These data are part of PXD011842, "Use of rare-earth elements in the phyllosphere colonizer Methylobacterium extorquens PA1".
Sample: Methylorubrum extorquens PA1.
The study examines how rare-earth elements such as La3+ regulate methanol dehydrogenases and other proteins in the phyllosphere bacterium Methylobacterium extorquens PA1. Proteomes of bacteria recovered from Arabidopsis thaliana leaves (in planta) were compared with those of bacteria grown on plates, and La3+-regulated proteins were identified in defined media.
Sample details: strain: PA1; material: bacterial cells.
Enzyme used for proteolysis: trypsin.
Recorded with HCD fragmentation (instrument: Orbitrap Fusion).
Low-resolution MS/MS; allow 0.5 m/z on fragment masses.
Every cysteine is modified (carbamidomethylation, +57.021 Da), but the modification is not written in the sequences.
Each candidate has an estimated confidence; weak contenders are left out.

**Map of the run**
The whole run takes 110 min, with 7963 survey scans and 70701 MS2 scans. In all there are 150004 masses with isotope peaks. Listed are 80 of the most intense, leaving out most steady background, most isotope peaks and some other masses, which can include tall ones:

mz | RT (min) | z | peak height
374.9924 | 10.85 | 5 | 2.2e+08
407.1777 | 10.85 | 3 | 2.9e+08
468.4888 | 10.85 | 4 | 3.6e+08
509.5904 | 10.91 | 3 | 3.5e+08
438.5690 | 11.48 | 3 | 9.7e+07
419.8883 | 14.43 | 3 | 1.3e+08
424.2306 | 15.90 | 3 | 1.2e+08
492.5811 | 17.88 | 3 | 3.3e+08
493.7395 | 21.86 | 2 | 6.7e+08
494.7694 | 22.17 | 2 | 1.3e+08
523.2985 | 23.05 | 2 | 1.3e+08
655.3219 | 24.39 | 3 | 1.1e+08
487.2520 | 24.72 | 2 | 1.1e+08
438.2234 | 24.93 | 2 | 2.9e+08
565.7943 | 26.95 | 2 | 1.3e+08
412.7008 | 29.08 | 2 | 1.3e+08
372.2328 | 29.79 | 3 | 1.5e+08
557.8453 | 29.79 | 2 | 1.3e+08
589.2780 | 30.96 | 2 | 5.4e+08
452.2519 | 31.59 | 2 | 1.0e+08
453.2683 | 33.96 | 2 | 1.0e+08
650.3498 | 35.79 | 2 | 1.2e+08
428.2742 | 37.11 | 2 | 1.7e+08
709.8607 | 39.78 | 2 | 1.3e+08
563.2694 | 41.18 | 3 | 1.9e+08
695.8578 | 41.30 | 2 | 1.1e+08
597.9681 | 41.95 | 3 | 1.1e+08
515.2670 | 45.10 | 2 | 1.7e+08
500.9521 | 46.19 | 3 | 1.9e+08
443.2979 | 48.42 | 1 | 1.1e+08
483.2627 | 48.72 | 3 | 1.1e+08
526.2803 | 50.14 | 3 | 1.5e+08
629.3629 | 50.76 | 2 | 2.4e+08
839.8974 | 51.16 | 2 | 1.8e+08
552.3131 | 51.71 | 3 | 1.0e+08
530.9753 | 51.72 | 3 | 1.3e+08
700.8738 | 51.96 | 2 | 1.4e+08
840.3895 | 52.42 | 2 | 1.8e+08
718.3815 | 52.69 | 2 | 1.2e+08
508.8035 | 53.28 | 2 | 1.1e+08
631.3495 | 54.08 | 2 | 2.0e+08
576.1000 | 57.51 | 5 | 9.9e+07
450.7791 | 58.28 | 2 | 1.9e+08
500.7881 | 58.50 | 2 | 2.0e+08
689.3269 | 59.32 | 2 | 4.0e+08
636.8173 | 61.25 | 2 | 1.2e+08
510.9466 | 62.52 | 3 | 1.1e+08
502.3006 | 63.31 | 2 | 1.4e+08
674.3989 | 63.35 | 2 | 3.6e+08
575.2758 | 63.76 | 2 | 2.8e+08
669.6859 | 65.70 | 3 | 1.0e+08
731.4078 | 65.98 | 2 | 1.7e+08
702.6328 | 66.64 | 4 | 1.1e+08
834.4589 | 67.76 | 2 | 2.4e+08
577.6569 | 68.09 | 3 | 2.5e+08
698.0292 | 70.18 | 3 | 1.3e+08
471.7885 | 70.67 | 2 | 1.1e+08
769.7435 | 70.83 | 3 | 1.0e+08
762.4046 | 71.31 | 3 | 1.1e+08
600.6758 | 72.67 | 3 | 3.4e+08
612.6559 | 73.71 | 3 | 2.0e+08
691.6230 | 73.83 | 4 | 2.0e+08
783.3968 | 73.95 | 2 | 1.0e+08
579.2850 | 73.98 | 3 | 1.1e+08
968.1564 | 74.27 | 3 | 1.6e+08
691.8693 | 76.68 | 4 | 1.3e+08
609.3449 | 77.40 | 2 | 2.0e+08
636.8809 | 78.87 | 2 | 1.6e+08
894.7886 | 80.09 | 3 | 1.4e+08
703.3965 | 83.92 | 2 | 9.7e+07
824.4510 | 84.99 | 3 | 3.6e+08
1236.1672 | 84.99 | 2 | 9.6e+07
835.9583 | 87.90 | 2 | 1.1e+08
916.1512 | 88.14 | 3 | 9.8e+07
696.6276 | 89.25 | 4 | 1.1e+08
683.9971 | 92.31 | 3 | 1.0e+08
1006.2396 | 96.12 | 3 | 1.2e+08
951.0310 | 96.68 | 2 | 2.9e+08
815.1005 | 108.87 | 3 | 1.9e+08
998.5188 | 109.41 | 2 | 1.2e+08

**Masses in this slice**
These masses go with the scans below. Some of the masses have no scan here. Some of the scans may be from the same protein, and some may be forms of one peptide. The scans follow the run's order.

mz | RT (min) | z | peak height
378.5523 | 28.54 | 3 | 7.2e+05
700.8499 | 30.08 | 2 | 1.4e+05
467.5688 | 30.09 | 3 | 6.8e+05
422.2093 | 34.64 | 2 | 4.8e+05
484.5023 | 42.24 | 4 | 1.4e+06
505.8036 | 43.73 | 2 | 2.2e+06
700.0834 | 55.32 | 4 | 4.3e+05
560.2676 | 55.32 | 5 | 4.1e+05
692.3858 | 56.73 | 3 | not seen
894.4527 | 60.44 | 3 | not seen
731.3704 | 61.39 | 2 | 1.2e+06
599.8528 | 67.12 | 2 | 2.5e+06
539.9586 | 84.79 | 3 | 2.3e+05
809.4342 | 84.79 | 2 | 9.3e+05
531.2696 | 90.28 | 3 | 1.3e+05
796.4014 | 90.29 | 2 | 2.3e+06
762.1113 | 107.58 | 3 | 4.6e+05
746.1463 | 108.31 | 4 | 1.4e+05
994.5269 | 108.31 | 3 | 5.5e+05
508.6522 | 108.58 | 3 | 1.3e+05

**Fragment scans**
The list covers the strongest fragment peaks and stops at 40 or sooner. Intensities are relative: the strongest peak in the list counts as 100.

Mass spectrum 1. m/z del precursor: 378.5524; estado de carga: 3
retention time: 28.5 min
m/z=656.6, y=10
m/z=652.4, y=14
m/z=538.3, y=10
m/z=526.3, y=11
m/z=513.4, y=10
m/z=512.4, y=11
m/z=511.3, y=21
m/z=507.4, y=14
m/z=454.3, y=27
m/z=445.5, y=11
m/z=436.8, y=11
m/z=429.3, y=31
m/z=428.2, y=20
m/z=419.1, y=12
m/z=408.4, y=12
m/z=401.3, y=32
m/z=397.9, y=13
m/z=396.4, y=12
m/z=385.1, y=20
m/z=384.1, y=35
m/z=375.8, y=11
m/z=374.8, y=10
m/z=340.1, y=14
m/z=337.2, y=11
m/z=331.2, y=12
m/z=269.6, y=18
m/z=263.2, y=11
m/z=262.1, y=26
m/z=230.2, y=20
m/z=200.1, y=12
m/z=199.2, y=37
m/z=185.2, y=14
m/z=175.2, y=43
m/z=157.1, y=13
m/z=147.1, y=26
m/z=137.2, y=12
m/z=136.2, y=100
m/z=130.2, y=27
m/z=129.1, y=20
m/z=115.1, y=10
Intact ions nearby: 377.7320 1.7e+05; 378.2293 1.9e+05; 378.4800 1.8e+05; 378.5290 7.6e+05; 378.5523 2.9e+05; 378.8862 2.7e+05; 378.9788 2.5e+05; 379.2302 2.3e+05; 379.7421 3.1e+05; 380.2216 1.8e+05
Plausible peptides:
1. LLAALNHPER	high, 99%
From: tetrahydrofolate synthase (Mchl_4908, B7KSK5, Methylorubrum extorquens)
Peak labels: y1 at 175.2 | a2 at 199.2 | y3 at 401.3 | y7^2+ at 419.1 | y8^2+ at 454.3 | y4 at 538.3 | y5 at 652.4

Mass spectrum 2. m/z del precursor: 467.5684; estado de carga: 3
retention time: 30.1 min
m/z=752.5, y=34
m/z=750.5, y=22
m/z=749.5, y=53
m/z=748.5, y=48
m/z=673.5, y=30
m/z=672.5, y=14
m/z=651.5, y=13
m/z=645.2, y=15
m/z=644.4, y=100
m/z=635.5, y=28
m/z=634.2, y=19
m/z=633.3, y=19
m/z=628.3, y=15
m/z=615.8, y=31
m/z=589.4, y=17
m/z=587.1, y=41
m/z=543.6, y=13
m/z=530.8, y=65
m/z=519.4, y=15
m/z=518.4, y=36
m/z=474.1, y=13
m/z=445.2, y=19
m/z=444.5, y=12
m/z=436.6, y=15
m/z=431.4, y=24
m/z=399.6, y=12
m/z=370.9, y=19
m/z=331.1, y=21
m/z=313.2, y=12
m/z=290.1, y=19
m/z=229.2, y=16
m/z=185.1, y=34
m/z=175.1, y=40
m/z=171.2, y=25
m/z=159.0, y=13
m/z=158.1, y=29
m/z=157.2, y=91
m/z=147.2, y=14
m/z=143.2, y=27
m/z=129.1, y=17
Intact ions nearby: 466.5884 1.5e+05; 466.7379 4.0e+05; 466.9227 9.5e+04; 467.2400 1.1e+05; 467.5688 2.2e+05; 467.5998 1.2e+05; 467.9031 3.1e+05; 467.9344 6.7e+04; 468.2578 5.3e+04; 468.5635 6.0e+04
Plausible peptides:
1. LGGIGGGHYVAEDR	high, 99%
From: tetrahydrofolate synthase (Mchl_4908, B7KSK5, Methylorubrum extorquens)
Peak labels: a2 at 143.2 | y1-18 at 157.2 | b2 at 171.2 | y1 at 175.1 | y2 at 290.1 | a4 at 313.2 | y7^2+ at 445.2 | y8^2+ at 474.1 | y10^2+ at 530.8 | y11^2+ at 587.1 | y5 at 589.4 | y12^2+ at 615.8 | y13-18^2+ at 635.5 | y13^2+ at 644.4 | y6 at 752.5

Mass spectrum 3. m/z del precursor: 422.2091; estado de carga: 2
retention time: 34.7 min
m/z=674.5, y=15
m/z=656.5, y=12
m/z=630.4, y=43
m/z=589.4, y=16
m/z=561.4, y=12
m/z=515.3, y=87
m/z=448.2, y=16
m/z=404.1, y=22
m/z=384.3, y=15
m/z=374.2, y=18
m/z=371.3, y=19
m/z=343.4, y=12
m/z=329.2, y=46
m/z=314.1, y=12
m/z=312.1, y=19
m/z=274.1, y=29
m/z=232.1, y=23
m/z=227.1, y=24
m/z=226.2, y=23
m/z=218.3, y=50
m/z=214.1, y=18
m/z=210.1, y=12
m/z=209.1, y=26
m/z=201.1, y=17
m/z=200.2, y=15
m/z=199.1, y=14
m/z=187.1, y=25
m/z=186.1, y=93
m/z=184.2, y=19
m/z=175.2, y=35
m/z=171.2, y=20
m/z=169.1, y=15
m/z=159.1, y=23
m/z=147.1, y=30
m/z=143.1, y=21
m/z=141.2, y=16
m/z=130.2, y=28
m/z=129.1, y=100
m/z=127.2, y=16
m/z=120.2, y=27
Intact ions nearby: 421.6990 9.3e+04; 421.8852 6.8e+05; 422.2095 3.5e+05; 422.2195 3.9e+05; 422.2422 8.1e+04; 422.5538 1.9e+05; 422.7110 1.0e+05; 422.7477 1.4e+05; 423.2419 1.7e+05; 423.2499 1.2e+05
Plausible peptides:
1. NVDWPGR	high, 99%
From: tetrahydrofolate synthase (Mchl_4908, B7KSK5, Methylorubrum extorquens)
Peak labels: imm(W) at 159.1 | y1 at 175.2 | a2 at 186.1 | b2 at 214.1 | y2 at 232.1 | b3-17 at 312.1 | y3 or b3 at 329.2 | y4 at 515.3 | y5 at 630.4

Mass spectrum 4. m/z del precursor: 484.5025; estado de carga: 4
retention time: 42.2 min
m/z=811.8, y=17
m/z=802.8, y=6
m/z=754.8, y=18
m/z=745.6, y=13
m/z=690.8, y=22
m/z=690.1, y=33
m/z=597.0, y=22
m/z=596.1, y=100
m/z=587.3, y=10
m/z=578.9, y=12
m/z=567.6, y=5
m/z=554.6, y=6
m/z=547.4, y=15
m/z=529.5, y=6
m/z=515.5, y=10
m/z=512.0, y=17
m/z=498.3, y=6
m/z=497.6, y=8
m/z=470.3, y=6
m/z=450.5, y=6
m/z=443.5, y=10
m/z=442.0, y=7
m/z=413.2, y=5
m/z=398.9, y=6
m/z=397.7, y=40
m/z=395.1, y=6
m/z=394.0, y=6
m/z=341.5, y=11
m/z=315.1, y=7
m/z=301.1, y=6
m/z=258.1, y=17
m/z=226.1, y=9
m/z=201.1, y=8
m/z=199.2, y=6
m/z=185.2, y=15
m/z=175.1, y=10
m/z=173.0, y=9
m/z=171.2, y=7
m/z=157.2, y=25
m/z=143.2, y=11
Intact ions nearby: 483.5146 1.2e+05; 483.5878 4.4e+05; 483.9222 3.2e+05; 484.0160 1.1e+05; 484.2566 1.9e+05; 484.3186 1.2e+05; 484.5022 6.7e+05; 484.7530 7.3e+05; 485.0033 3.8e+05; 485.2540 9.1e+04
Plausible peptides:
1. IAENEGMPAHVGVDALRR	high, 99%
From: Adenylosuccinate synthase (BK022_06355, A0A1S1PBH2, Methylorubrum extorquens)
Peak labels: a2 or y1-18 at 157.2 | y1 at 175.1 | b2 at 185.2 | y7^2+ at 394.0 | y11^3+ at 397.7 | y8^2+ at 443.5 | y9^2+ at 512.0 | y4 at 515.5 | y10^2+ at 547.4 | y11^2+ at 596.1 | y13^2+ at 690.1 | y14-18^2+ or b7 at 745.6 | y14^2+ at 754.8 | y15^2+ at 811.8

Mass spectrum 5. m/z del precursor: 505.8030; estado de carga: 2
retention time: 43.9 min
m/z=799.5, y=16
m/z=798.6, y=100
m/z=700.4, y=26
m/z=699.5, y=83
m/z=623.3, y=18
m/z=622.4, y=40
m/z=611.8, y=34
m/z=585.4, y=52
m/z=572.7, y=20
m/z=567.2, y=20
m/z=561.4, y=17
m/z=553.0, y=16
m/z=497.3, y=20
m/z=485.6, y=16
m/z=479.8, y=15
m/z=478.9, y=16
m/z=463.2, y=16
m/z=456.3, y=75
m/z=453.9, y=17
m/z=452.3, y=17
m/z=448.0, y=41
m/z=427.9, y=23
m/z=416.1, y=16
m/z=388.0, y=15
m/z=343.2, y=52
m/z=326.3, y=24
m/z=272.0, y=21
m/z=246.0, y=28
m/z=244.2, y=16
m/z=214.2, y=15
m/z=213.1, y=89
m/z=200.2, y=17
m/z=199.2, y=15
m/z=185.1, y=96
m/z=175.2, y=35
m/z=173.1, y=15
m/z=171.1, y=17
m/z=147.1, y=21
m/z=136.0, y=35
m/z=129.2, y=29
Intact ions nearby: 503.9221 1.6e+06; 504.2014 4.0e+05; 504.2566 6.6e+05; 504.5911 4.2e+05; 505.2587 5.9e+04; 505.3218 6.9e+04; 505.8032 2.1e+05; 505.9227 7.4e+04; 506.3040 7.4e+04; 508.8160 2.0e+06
Plausible peptides:
1. LVVNEIAPR	high, 99%
From: N5-carboxyaminoimidazole ribonucleotide synthase (purK, A0AAX3WKE8, Methylorubrum extorquens)
Peak labels: y1 at 175.2 | a2 at 185.1 | b2 at 213.1 | y2 at 272.0 | y3-17 at 326.3 | y3 at 343.2 | y4 at 456.3 | y5 at 585.4 | y6 at 699.5 | y6 isotope at 700.4 | y7 at 798.6 | y7 isotope at 799.5

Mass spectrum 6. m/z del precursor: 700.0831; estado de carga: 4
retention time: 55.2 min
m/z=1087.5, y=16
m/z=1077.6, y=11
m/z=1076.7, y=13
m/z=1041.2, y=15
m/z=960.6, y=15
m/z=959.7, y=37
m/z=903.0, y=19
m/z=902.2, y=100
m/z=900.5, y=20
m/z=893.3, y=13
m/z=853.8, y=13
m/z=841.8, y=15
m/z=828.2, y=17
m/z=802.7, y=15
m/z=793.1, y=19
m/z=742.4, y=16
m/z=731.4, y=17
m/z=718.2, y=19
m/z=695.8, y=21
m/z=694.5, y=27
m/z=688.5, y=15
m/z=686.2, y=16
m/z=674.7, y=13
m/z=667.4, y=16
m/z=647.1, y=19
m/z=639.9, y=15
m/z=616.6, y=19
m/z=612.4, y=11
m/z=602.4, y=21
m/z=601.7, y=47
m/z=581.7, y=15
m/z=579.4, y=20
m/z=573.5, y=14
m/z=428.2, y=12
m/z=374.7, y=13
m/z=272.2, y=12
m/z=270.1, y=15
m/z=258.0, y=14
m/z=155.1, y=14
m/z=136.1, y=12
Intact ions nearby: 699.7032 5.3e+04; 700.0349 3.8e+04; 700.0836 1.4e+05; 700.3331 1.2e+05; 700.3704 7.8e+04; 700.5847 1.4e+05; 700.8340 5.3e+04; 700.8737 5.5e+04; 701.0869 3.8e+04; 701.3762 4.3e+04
Plausible peptides:
1. GPDGTFAAYDPCANEHRDHILALTR	high, 99%
From: N5-carboxyaminoimidazole ribonucleotide synthase (purK, A0AAX3WKE8, Methylorubrum extorquens)
Peak labels: imm(Y) at 136.1 | b2 at 155.1 | b3 at 270.1 | b5 at 428.2 | y5 at 573.5 | y15^3+ at 601.7 | y10^2+ at 616.6 | y6 at 686.2 | y17^3+ at 694.5 | precursor-18^4+ at 695.8 | y18^3+ at 718.2 | y14^2+ at 853.8 | y15^2+ at 902.2 | y16^2+ at 959.7 | y17^2+ at 1041.2 | y18^2+ or y9-18 at 1076.7

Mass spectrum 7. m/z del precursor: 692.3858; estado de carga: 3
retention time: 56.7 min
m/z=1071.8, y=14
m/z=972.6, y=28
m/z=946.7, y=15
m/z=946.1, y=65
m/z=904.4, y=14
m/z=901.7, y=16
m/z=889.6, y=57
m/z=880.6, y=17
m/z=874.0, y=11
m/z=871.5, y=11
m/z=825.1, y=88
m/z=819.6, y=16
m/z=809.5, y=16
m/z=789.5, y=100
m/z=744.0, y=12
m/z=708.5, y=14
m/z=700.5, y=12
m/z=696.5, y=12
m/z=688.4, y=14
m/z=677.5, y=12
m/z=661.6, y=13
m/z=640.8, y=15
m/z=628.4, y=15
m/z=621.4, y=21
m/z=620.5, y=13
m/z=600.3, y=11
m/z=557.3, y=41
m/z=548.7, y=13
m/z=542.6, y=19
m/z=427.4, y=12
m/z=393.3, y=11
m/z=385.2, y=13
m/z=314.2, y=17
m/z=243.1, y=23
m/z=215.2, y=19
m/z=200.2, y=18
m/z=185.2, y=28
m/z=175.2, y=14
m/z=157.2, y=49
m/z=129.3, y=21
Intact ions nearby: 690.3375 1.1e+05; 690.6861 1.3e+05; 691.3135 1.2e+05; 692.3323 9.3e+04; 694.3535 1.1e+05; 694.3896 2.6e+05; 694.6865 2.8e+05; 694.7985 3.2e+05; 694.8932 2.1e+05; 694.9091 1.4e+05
Plausible peptides:
1. AILEAGGLAAHVYTSPHLVR	high, 99%
From: tetrahydrofolate synthase (Mchl_4908, B7KSK5, Methylorubrum extorquens)
Peak labels: a2 or y1-18 at 157.2 | y1 at 175.2 | b2 at 185.2 | b4 at 427.4 | y5 at 621.4 | y11^2+ at 640.8 | y6 at 708.5 | y15^2+ at 789.5 | y7 at 809.5 | y16^2+ at 825.1 | y17-18^2+ at 880.6 | y17^2+ at 889.6 | b18^2+ at 901.7 | y18^2+ at 946.1 | y8 at 972.6 | y9 at 1071.8

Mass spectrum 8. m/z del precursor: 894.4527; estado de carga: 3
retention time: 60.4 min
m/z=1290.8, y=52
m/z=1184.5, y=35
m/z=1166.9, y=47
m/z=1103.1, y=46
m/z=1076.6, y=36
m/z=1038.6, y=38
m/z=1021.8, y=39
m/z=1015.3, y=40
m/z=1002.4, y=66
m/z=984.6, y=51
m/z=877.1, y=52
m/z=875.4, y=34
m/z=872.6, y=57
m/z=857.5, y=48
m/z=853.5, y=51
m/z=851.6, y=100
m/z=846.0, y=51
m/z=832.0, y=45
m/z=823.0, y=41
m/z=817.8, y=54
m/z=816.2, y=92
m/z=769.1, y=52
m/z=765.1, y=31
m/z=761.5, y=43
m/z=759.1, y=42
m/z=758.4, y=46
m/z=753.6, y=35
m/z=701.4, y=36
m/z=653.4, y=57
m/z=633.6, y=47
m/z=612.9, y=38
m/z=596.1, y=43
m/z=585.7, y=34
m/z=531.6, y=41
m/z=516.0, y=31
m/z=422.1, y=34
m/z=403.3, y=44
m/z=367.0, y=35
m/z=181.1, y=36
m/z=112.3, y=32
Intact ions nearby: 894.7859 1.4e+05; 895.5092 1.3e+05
Plausible peptides: not identified

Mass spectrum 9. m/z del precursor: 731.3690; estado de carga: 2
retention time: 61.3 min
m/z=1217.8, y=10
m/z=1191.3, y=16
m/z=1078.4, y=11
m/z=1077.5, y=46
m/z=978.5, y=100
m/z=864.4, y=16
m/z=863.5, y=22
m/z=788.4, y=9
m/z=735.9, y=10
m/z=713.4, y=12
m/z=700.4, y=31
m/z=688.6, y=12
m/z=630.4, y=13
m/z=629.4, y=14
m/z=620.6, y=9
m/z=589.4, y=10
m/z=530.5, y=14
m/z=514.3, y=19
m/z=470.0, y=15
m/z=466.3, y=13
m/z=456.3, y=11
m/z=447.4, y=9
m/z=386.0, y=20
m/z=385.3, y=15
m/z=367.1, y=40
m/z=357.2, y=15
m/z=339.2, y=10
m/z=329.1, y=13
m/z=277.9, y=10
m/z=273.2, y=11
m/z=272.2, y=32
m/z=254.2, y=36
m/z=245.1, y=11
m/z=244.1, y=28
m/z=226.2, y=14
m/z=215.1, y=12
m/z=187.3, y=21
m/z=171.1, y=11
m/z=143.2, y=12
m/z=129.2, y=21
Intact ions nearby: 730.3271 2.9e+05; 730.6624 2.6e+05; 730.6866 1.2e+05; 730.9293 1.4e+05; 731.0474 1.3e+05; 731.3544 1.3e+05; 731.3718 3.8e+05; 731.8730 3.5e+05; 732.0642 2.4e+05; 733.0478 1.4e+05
Plausible peptides:
1. GLTLVDYADQGPGR	high, 99%
From: Adenylosuccinate synthase (BK022_06355, A0A1S1PBH2, Methylorubrum extorquens)
Peak labels: a2 at 143.2 | b2 at 171.1 | y2-17 at 215.1 | a3 at 244.1 | b3-18 at 254.2 | b3 at 272.2 | b4-18 at 367.1 | b4 at 385.3 | a5 at 456.3 | b5-18 at 466.3 | y5 at 514.3 | y6 at 629.4 | y7 at 700.4 | y8 at 863.5 | y8 isotope at 864.4 | y9 at 978.5 | y10 at 1077.5 | y10 isotope at 1078.4

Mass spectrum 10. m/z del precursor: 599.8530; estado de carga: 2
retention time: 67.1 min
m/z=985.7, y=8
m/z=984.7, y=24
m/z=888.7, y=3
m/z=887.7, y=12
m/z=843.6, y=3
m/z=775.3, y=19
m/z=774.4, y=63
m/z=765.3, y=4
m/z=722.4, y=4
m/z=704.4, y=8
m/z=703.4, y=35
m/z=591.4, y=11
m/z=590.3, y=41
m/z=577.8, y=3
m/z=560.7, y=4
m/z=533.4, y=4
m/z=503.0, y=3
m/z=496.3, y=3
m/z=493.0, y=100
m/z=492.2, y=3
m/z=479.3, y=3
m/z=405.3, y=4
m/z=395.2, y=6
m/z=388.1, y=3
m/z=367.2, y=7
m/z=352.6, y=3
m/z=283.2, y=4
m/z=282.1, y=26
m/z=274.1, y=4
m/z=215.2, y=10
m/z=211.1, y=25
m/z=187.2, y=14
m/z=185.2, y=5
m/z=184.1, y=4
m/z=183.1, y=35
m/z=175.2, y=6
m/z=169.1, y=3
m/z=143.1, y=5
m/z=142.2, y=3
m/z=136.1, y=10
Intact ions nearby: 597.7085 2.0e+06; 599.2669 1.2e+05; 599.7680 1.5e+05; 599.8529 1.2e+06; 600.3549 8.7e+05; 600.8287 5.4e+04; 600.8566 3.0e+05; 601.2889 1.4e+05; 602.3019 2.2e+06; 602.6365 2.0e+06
Plausible peptides:
1. LTPLAIGQMVR	high, 99%
From: Adenylosuccinate synthase (BK022_06355, A0A1S1PBH2, Methylorubrum extorquens)
Peak labels: y1 at 175.2 | a2 at 187.2 | b2 at 215.2 | y2 at 274.1 | y3 at 405.3 | y9^2+ at 493.0 | b5 at 496.3 | y4 at 533.4 | y5 at 590.3 | y5 isotope at 591.4 | y6 at 703.4 | y6 isotope at 704.4 | y7 at 774.4 | y7 isotope at 775.3 | y8 at 887.7 | y8 isotope at 888.7 | y9 at 984.7 | y9 isotope at 985.7

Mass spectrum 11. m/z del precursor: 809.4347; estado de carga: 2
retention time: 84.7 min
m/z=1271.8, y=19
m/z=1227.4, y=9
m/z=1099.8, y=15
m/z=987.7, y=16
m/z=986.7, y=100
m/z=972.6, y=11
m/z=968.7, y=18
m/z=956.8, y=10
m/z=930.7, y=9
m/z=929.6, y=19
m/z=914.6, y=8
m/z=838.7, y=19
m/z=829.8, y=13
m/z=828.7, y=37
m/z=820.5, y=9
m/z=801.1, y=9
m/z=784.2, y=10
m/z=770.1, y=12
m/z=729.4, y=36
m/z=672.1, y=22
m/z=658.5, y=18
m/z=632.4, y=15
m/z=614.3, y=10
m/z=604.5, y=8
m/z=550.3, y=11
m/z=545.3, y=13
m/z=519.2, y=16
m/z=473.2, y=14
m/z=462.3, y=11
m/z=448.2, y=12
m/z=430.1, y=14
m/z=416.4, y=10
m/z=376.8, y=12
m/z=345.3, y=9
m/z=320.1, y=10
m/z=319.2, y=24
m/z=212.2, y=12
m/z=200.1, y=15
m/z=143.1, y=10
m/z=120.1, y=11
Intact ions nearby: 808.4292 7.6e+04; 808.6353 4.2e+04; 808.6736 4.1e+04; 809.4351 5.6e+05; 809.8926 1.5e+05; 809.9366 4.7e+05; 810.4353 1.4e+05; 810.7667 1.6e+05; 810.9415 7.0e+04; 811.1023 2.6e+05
Plausible peptides:
1. AAGFGDIGTVALEAGLR	high, 99%
From: tetrahydrofolate synthase (Mchl_4908, B7KSK5, Methylorubrum extorquens)
Peak labels: imm(F) at 120.1 | b2 at 143.1 | b3 at 200.1 | a4 at 319.2 | y3 at 345.3 | y4 at 416.4 | b6 at 519.2 | y5 at 545.3 | y11^2+ at 550.3 | b7-18 at 614.3 | b7 at 632.4 | y6 at 658.5 | y7 at 729.4 | y8 at 828.7 | y8 isotope at 829.8 | y9 at 929.6 | y9 isotope at 930.7 | y10-18 at 968.7 | y10 at 986.7 | y10 isotope at 987.7 | y11 at 1099.8 | y13 at 1271.8

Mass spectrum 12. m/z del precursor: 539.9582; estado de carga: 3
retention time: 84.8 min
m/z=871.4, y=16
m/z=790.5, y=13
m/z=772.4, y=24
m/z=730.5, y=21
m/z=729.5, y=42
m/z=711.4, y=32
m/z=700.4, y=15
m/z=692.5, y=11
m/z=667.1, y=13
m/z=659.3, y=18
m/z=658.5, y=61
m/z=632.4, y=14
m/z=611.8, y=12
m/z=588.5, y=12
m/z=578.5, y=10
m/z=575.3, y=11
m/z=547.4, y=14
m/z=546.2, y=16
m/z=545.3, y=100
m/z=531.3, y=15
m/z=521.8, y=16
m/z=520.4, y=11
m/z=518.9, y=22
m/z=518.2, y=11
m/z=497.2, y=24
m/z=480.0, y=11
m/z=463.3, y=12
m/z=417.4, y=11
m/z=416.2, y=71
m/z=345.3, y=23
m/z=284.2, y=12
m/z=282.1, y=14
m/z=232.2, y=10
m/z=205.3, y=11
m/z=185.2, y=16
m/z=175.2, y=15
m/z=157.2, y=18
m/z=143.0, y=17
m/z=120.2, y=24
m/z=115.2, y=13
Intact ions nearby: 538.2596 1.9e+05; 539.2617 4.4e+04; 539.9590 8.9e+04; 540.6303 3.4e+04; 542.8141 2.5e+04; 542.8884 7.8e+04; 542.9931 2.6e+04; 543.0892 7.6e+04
Same neutral mass as scan 11, at another charge and at about the same time. Shared peaks include scan 11's b2, b7, y3, y4, y5, y6 and y7.
Plausible peptides:
1. AAGFGDIGTVALEAGLR	high, 99%
From: tetrahydrofolate synthase (Mchl_4908, B7KSK5, Methylorubrum extorquens)
Peak labels: a2 at 115.2 | imm(F) at 120.2 | b2 at 143.0 | y1-18 at 157.2 | y1 at 175.2 | y3 at 345.3 | y4 at 416.2 | y4 isotope at 417.4 | y5 at 545.3 | y5 isotope at 546.2 | b7 at 632.4 | y6 at 658.5 | y7-18 at 711.4 | y7 at 729.5 | y7 isotope at 730.5 | b9-18 at 772.4 | b9 at 790.5

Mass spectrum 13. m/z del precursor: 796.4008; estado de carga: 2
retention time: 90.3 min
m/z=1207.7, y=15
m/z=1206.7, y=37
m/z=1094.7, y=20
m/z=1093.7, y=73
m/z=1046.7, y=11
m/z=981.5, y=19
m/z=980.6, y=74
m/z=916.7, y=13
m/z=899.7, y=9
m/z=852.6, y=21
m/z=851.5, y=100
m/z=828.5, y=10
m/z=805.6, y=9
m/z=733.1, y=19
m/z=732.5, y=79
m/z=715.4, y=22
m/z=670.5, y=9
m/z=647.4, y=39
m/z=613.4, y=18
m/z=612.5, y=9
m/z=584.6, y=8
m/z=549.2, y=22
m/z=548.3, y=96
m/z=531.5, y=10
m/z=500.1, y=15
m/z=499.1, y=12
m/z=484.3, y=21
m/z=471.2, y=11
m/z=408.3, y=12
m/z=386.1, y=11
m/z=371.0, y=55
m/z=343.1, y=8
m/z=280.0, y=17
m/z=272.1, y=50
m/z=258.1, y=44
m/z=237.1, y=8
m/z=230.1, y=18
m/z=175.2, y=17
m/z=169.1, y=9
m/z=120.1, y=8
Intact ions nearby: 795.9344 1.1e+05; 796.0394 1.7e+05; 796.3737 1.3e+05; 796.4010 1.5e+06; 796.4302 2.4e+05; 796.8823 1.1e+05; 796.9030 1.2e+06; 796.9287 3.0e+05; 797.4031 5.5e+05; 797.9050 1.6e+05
Plausible peptides:
1. GAPCILEGFVPFER	high, 99%
From: N5-carboxyaminoimidazole ribonucleotide synthase (purK, A0AAX3WKE8, Methylorubrum extorquens)
Peak labels: imm(F) at 120.1 | y1 at 175.2 | b4 at 386.1 | a5 at 471.2 | y4 at 548.3 | y4 isotope at 549.2 | b6 at 612.5 | y5 at 647.4 | y12^2+ at 732.5 | y7 at 851.5 | y7 isotope at 852.6 | y8 at 980.6 | y8 isotope at 981.5 | y9 at 1093.7 | y9 isotope at 1094.7 | y10 at 1206.7 | y10 isotope at 1207.7

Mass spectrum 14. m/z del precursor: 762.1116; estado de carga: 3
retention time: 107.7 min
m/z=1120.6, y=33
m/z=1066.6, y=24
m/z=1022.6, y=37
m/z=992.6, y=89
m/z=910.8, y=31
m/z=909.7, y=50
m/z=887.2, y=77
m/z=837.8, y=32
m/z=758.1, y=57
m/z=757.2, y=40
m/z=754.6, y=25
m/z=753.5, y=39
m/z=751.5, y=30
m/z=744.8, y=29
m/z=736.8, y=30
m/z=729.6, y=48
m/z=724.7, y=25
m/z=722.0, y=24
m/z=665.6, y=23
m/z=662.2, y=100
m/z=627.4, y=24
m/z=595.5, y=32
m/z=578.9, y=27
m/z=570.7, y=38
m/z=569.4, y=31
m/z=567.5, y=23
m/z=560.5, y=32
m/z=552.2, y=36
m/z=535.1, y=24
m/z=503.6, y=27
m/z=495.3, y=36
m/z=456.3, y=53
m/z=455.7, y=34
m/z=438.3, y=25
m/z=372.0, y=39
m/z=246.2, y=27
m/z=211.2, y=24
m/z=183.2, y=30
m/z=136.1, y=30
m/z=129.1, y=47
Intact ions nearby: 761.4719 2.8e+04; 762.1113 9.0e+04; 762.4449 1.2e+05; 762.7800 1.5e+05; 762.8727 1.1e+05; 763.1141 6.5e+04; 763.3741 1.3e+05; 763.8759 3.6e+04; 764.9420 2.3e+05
Plausible peptides: not identified

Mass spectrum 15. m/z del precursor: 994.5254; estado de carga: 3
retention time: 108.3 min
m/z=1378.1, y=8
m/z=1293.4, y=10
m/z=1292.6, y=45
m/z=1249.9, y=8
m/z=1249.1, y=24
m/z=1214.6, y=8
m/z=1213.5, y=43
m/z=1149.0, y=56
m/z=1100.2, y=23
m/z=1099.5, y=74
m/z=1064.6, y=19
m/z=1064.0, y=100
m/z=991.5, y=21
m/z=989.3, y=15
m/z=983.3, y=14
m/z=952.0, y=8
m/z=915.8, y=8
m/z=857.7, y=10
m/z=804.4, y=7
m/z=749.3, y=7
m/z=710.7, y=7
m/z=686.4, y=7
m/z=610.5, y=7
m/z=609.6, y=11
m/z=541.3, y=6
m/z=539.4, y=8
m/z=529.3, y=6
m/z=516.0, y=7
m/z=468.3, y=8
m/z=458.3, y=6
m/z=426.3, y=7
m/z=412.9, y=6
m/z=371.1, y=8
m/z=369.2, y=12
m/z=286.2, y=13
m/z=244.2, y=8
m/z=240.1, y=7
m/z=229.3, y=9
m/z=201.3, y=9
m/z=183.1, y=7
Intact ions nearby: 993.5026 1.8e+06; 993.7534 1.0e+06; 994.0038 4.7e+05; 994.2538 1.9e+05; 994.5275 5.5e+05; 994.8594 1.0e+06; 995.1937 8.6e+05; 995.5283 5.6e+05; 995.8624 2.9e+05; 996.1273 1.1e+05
Plausible peptides:
1. EVGLSAEVAPSVEAALAALSDTVFERPPR	fairly high, 90%
From: tetrahydrofolate synthase (Mchl_4908, B7KSK5, Methylorubrum extorquens)
Peak labels: a2 at 201.3 | b2 at 229.3 | b3 at 286.2 | y3 at 369.2 | a5 at 458.3 | b5-18 at 468.3 | a6 at 529.3 | b6-18 at 539.4 | b7 at 686.4 | y16^2+ at 857.7 | y28^3+ at 952.0 | y20^2+ at 1064.0 | y21^2+ at 1099.5 | y22^2+ at 1149.0 | y23^2+ at 1213.5 | y24^2+ at 1249.1 | y25^2+ at 1292.6

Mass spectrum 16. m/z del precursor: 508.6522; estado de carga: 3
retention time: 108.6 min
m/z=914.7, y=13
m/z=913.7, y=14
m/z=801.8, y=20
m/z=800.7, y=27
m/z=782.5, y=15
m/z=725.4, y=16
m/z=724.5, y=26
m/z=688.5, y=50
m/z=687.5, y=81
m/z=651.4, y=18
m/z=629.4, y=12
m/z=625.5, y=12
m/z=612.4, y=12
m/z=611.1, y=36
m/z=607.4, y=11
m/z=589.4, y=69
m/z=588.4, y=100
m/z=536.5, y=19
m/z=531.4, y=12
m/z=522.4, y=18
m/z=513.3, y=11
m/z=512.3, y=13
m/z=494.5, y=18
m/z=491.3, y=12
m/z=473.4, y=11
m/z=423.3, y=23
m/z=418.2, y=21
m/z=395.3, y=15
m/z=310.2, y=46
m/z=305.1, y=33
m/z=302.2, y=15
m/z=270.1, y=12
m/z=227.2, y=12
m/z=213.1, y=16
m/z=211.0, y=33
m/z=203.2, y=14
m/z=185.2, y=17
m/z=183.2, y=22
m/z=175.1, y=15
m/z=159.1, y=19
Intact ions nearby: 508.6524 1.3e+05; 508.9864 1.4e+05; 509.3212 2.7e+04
Plausible peptides:
1. SDVPLVLIVGLLGTK	high, 99%
From: tetrahydrofolate synthase (Mchl_4908, B7KSK5, Methylorubrum extorquens)
Peak labels: a2 at 175.1 | b2 at 203.2 | b3 at 302.2 | y3 at 305.1 | y4 at 418.2 | b5 at 512.3 | y5 at 531.4 | y6 at 588.4 | y7 at 687.5 | b7 at 724.5 | b7 isotope at 725.4 | y8 at 800.7 | y9 at 913.7

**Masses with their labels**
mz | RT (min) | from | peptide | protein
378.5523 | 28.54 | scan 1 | LLAALNHPER | tetrahydrofolate synthase (B7KSK5)
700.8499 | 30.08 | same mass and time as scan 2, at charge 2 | LGGIGGGHYVAEDR | tetrahydrofolate synthase (B7KSK5)
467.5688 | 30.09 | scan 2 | LGGIGGGHYVAEDR | tetrahydrofolate synthase (B7KSK5)
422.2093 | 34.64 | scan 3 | NVDWPGR | tetrahydrofolate synthase (B7KSK5)
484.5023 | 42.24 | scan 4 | IAENEGMPAHVGVDALRR | Adenylosuccinate synthase (A0A1S1PBH2)
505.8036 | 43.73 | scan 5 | LVVNEIAPR | purK
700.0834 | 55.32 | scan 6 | GPDGTFAAYDPCANEHRDHILALTR | purK
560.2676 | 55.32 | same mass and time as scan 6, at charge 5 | GPDGTFAAYDPCANEHRDHILALTR | purK
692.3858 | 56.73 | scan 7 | AILEAGGLAAHVYTSPHLVR | tetrahydrofolate synthase (B7KSK5)
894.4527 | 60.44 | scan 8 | not assigned | -
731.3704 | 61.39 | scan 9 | GLTLVDYADQGPGR | Adenylosuccinate synthase (A0A1S1PBH2)
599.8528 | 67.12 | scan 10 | LTPLAIGQMVR | Adenylosuccinate synthase (A0A1S1PBH2)
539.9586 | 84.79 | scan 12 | AAGFGDIGTVALEAGLR | tetrahydrofolate synthase (B7KSK5)
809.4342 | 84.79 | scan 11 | AAGFGDIGTVALEAGLR | tetrahydrofolate synthase (B7KSK5)
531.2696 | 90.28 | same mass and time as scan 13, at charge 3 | GAPCILEGFVPFER | purK
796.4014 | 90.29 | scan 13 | GAPCILEGFVPFER | purK
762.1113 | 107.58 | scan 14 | not assigned | -
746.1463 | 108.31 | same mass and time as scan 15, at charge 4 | EVGLSAEVAPSVEAALAALSDTVFERPPR | tetrahydrofolate synthase (B7KSK5)
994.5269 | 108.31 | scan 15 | EVGLSAEVAPSVEAALAALSDTVFERPPR | tetrahydrofolate synthase (B7KSK5)
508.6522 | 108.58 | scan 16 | SDVPLVLIVGLLGTK | tetrahydrofolate synthase (B7KSK5)

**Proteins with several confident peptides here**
- Scans 1, 2, 3, 7, 11, 12, 15 and 16: 7 peptides of tetrahydrofolate synthase (Mchl_4908, B7KSK5, Methylorubrum extorquens). These scans cover residues 29-38, 61-80, 87-100, 271-294, 338-352 and 391-419 of its 441 residues.
- Scans 4, 9 and 10: 3 peptides of Adenylosuccinate synthase (BK022_06355, A0A1S1PBH2, Methylorubrum extorquens). These scans cover residues 23-40, 45-55 and 69-82 of its 91 residues.
- Scans 5, 6 and 13: 3 peptides of N5-carboxyaminoimidazole ribonucleotide synthase (purK, A0AAX3WKE8, Methylorubrum extorquens). These scans cover residues 181-194, 203-227 and 274-282 of its 370 residues.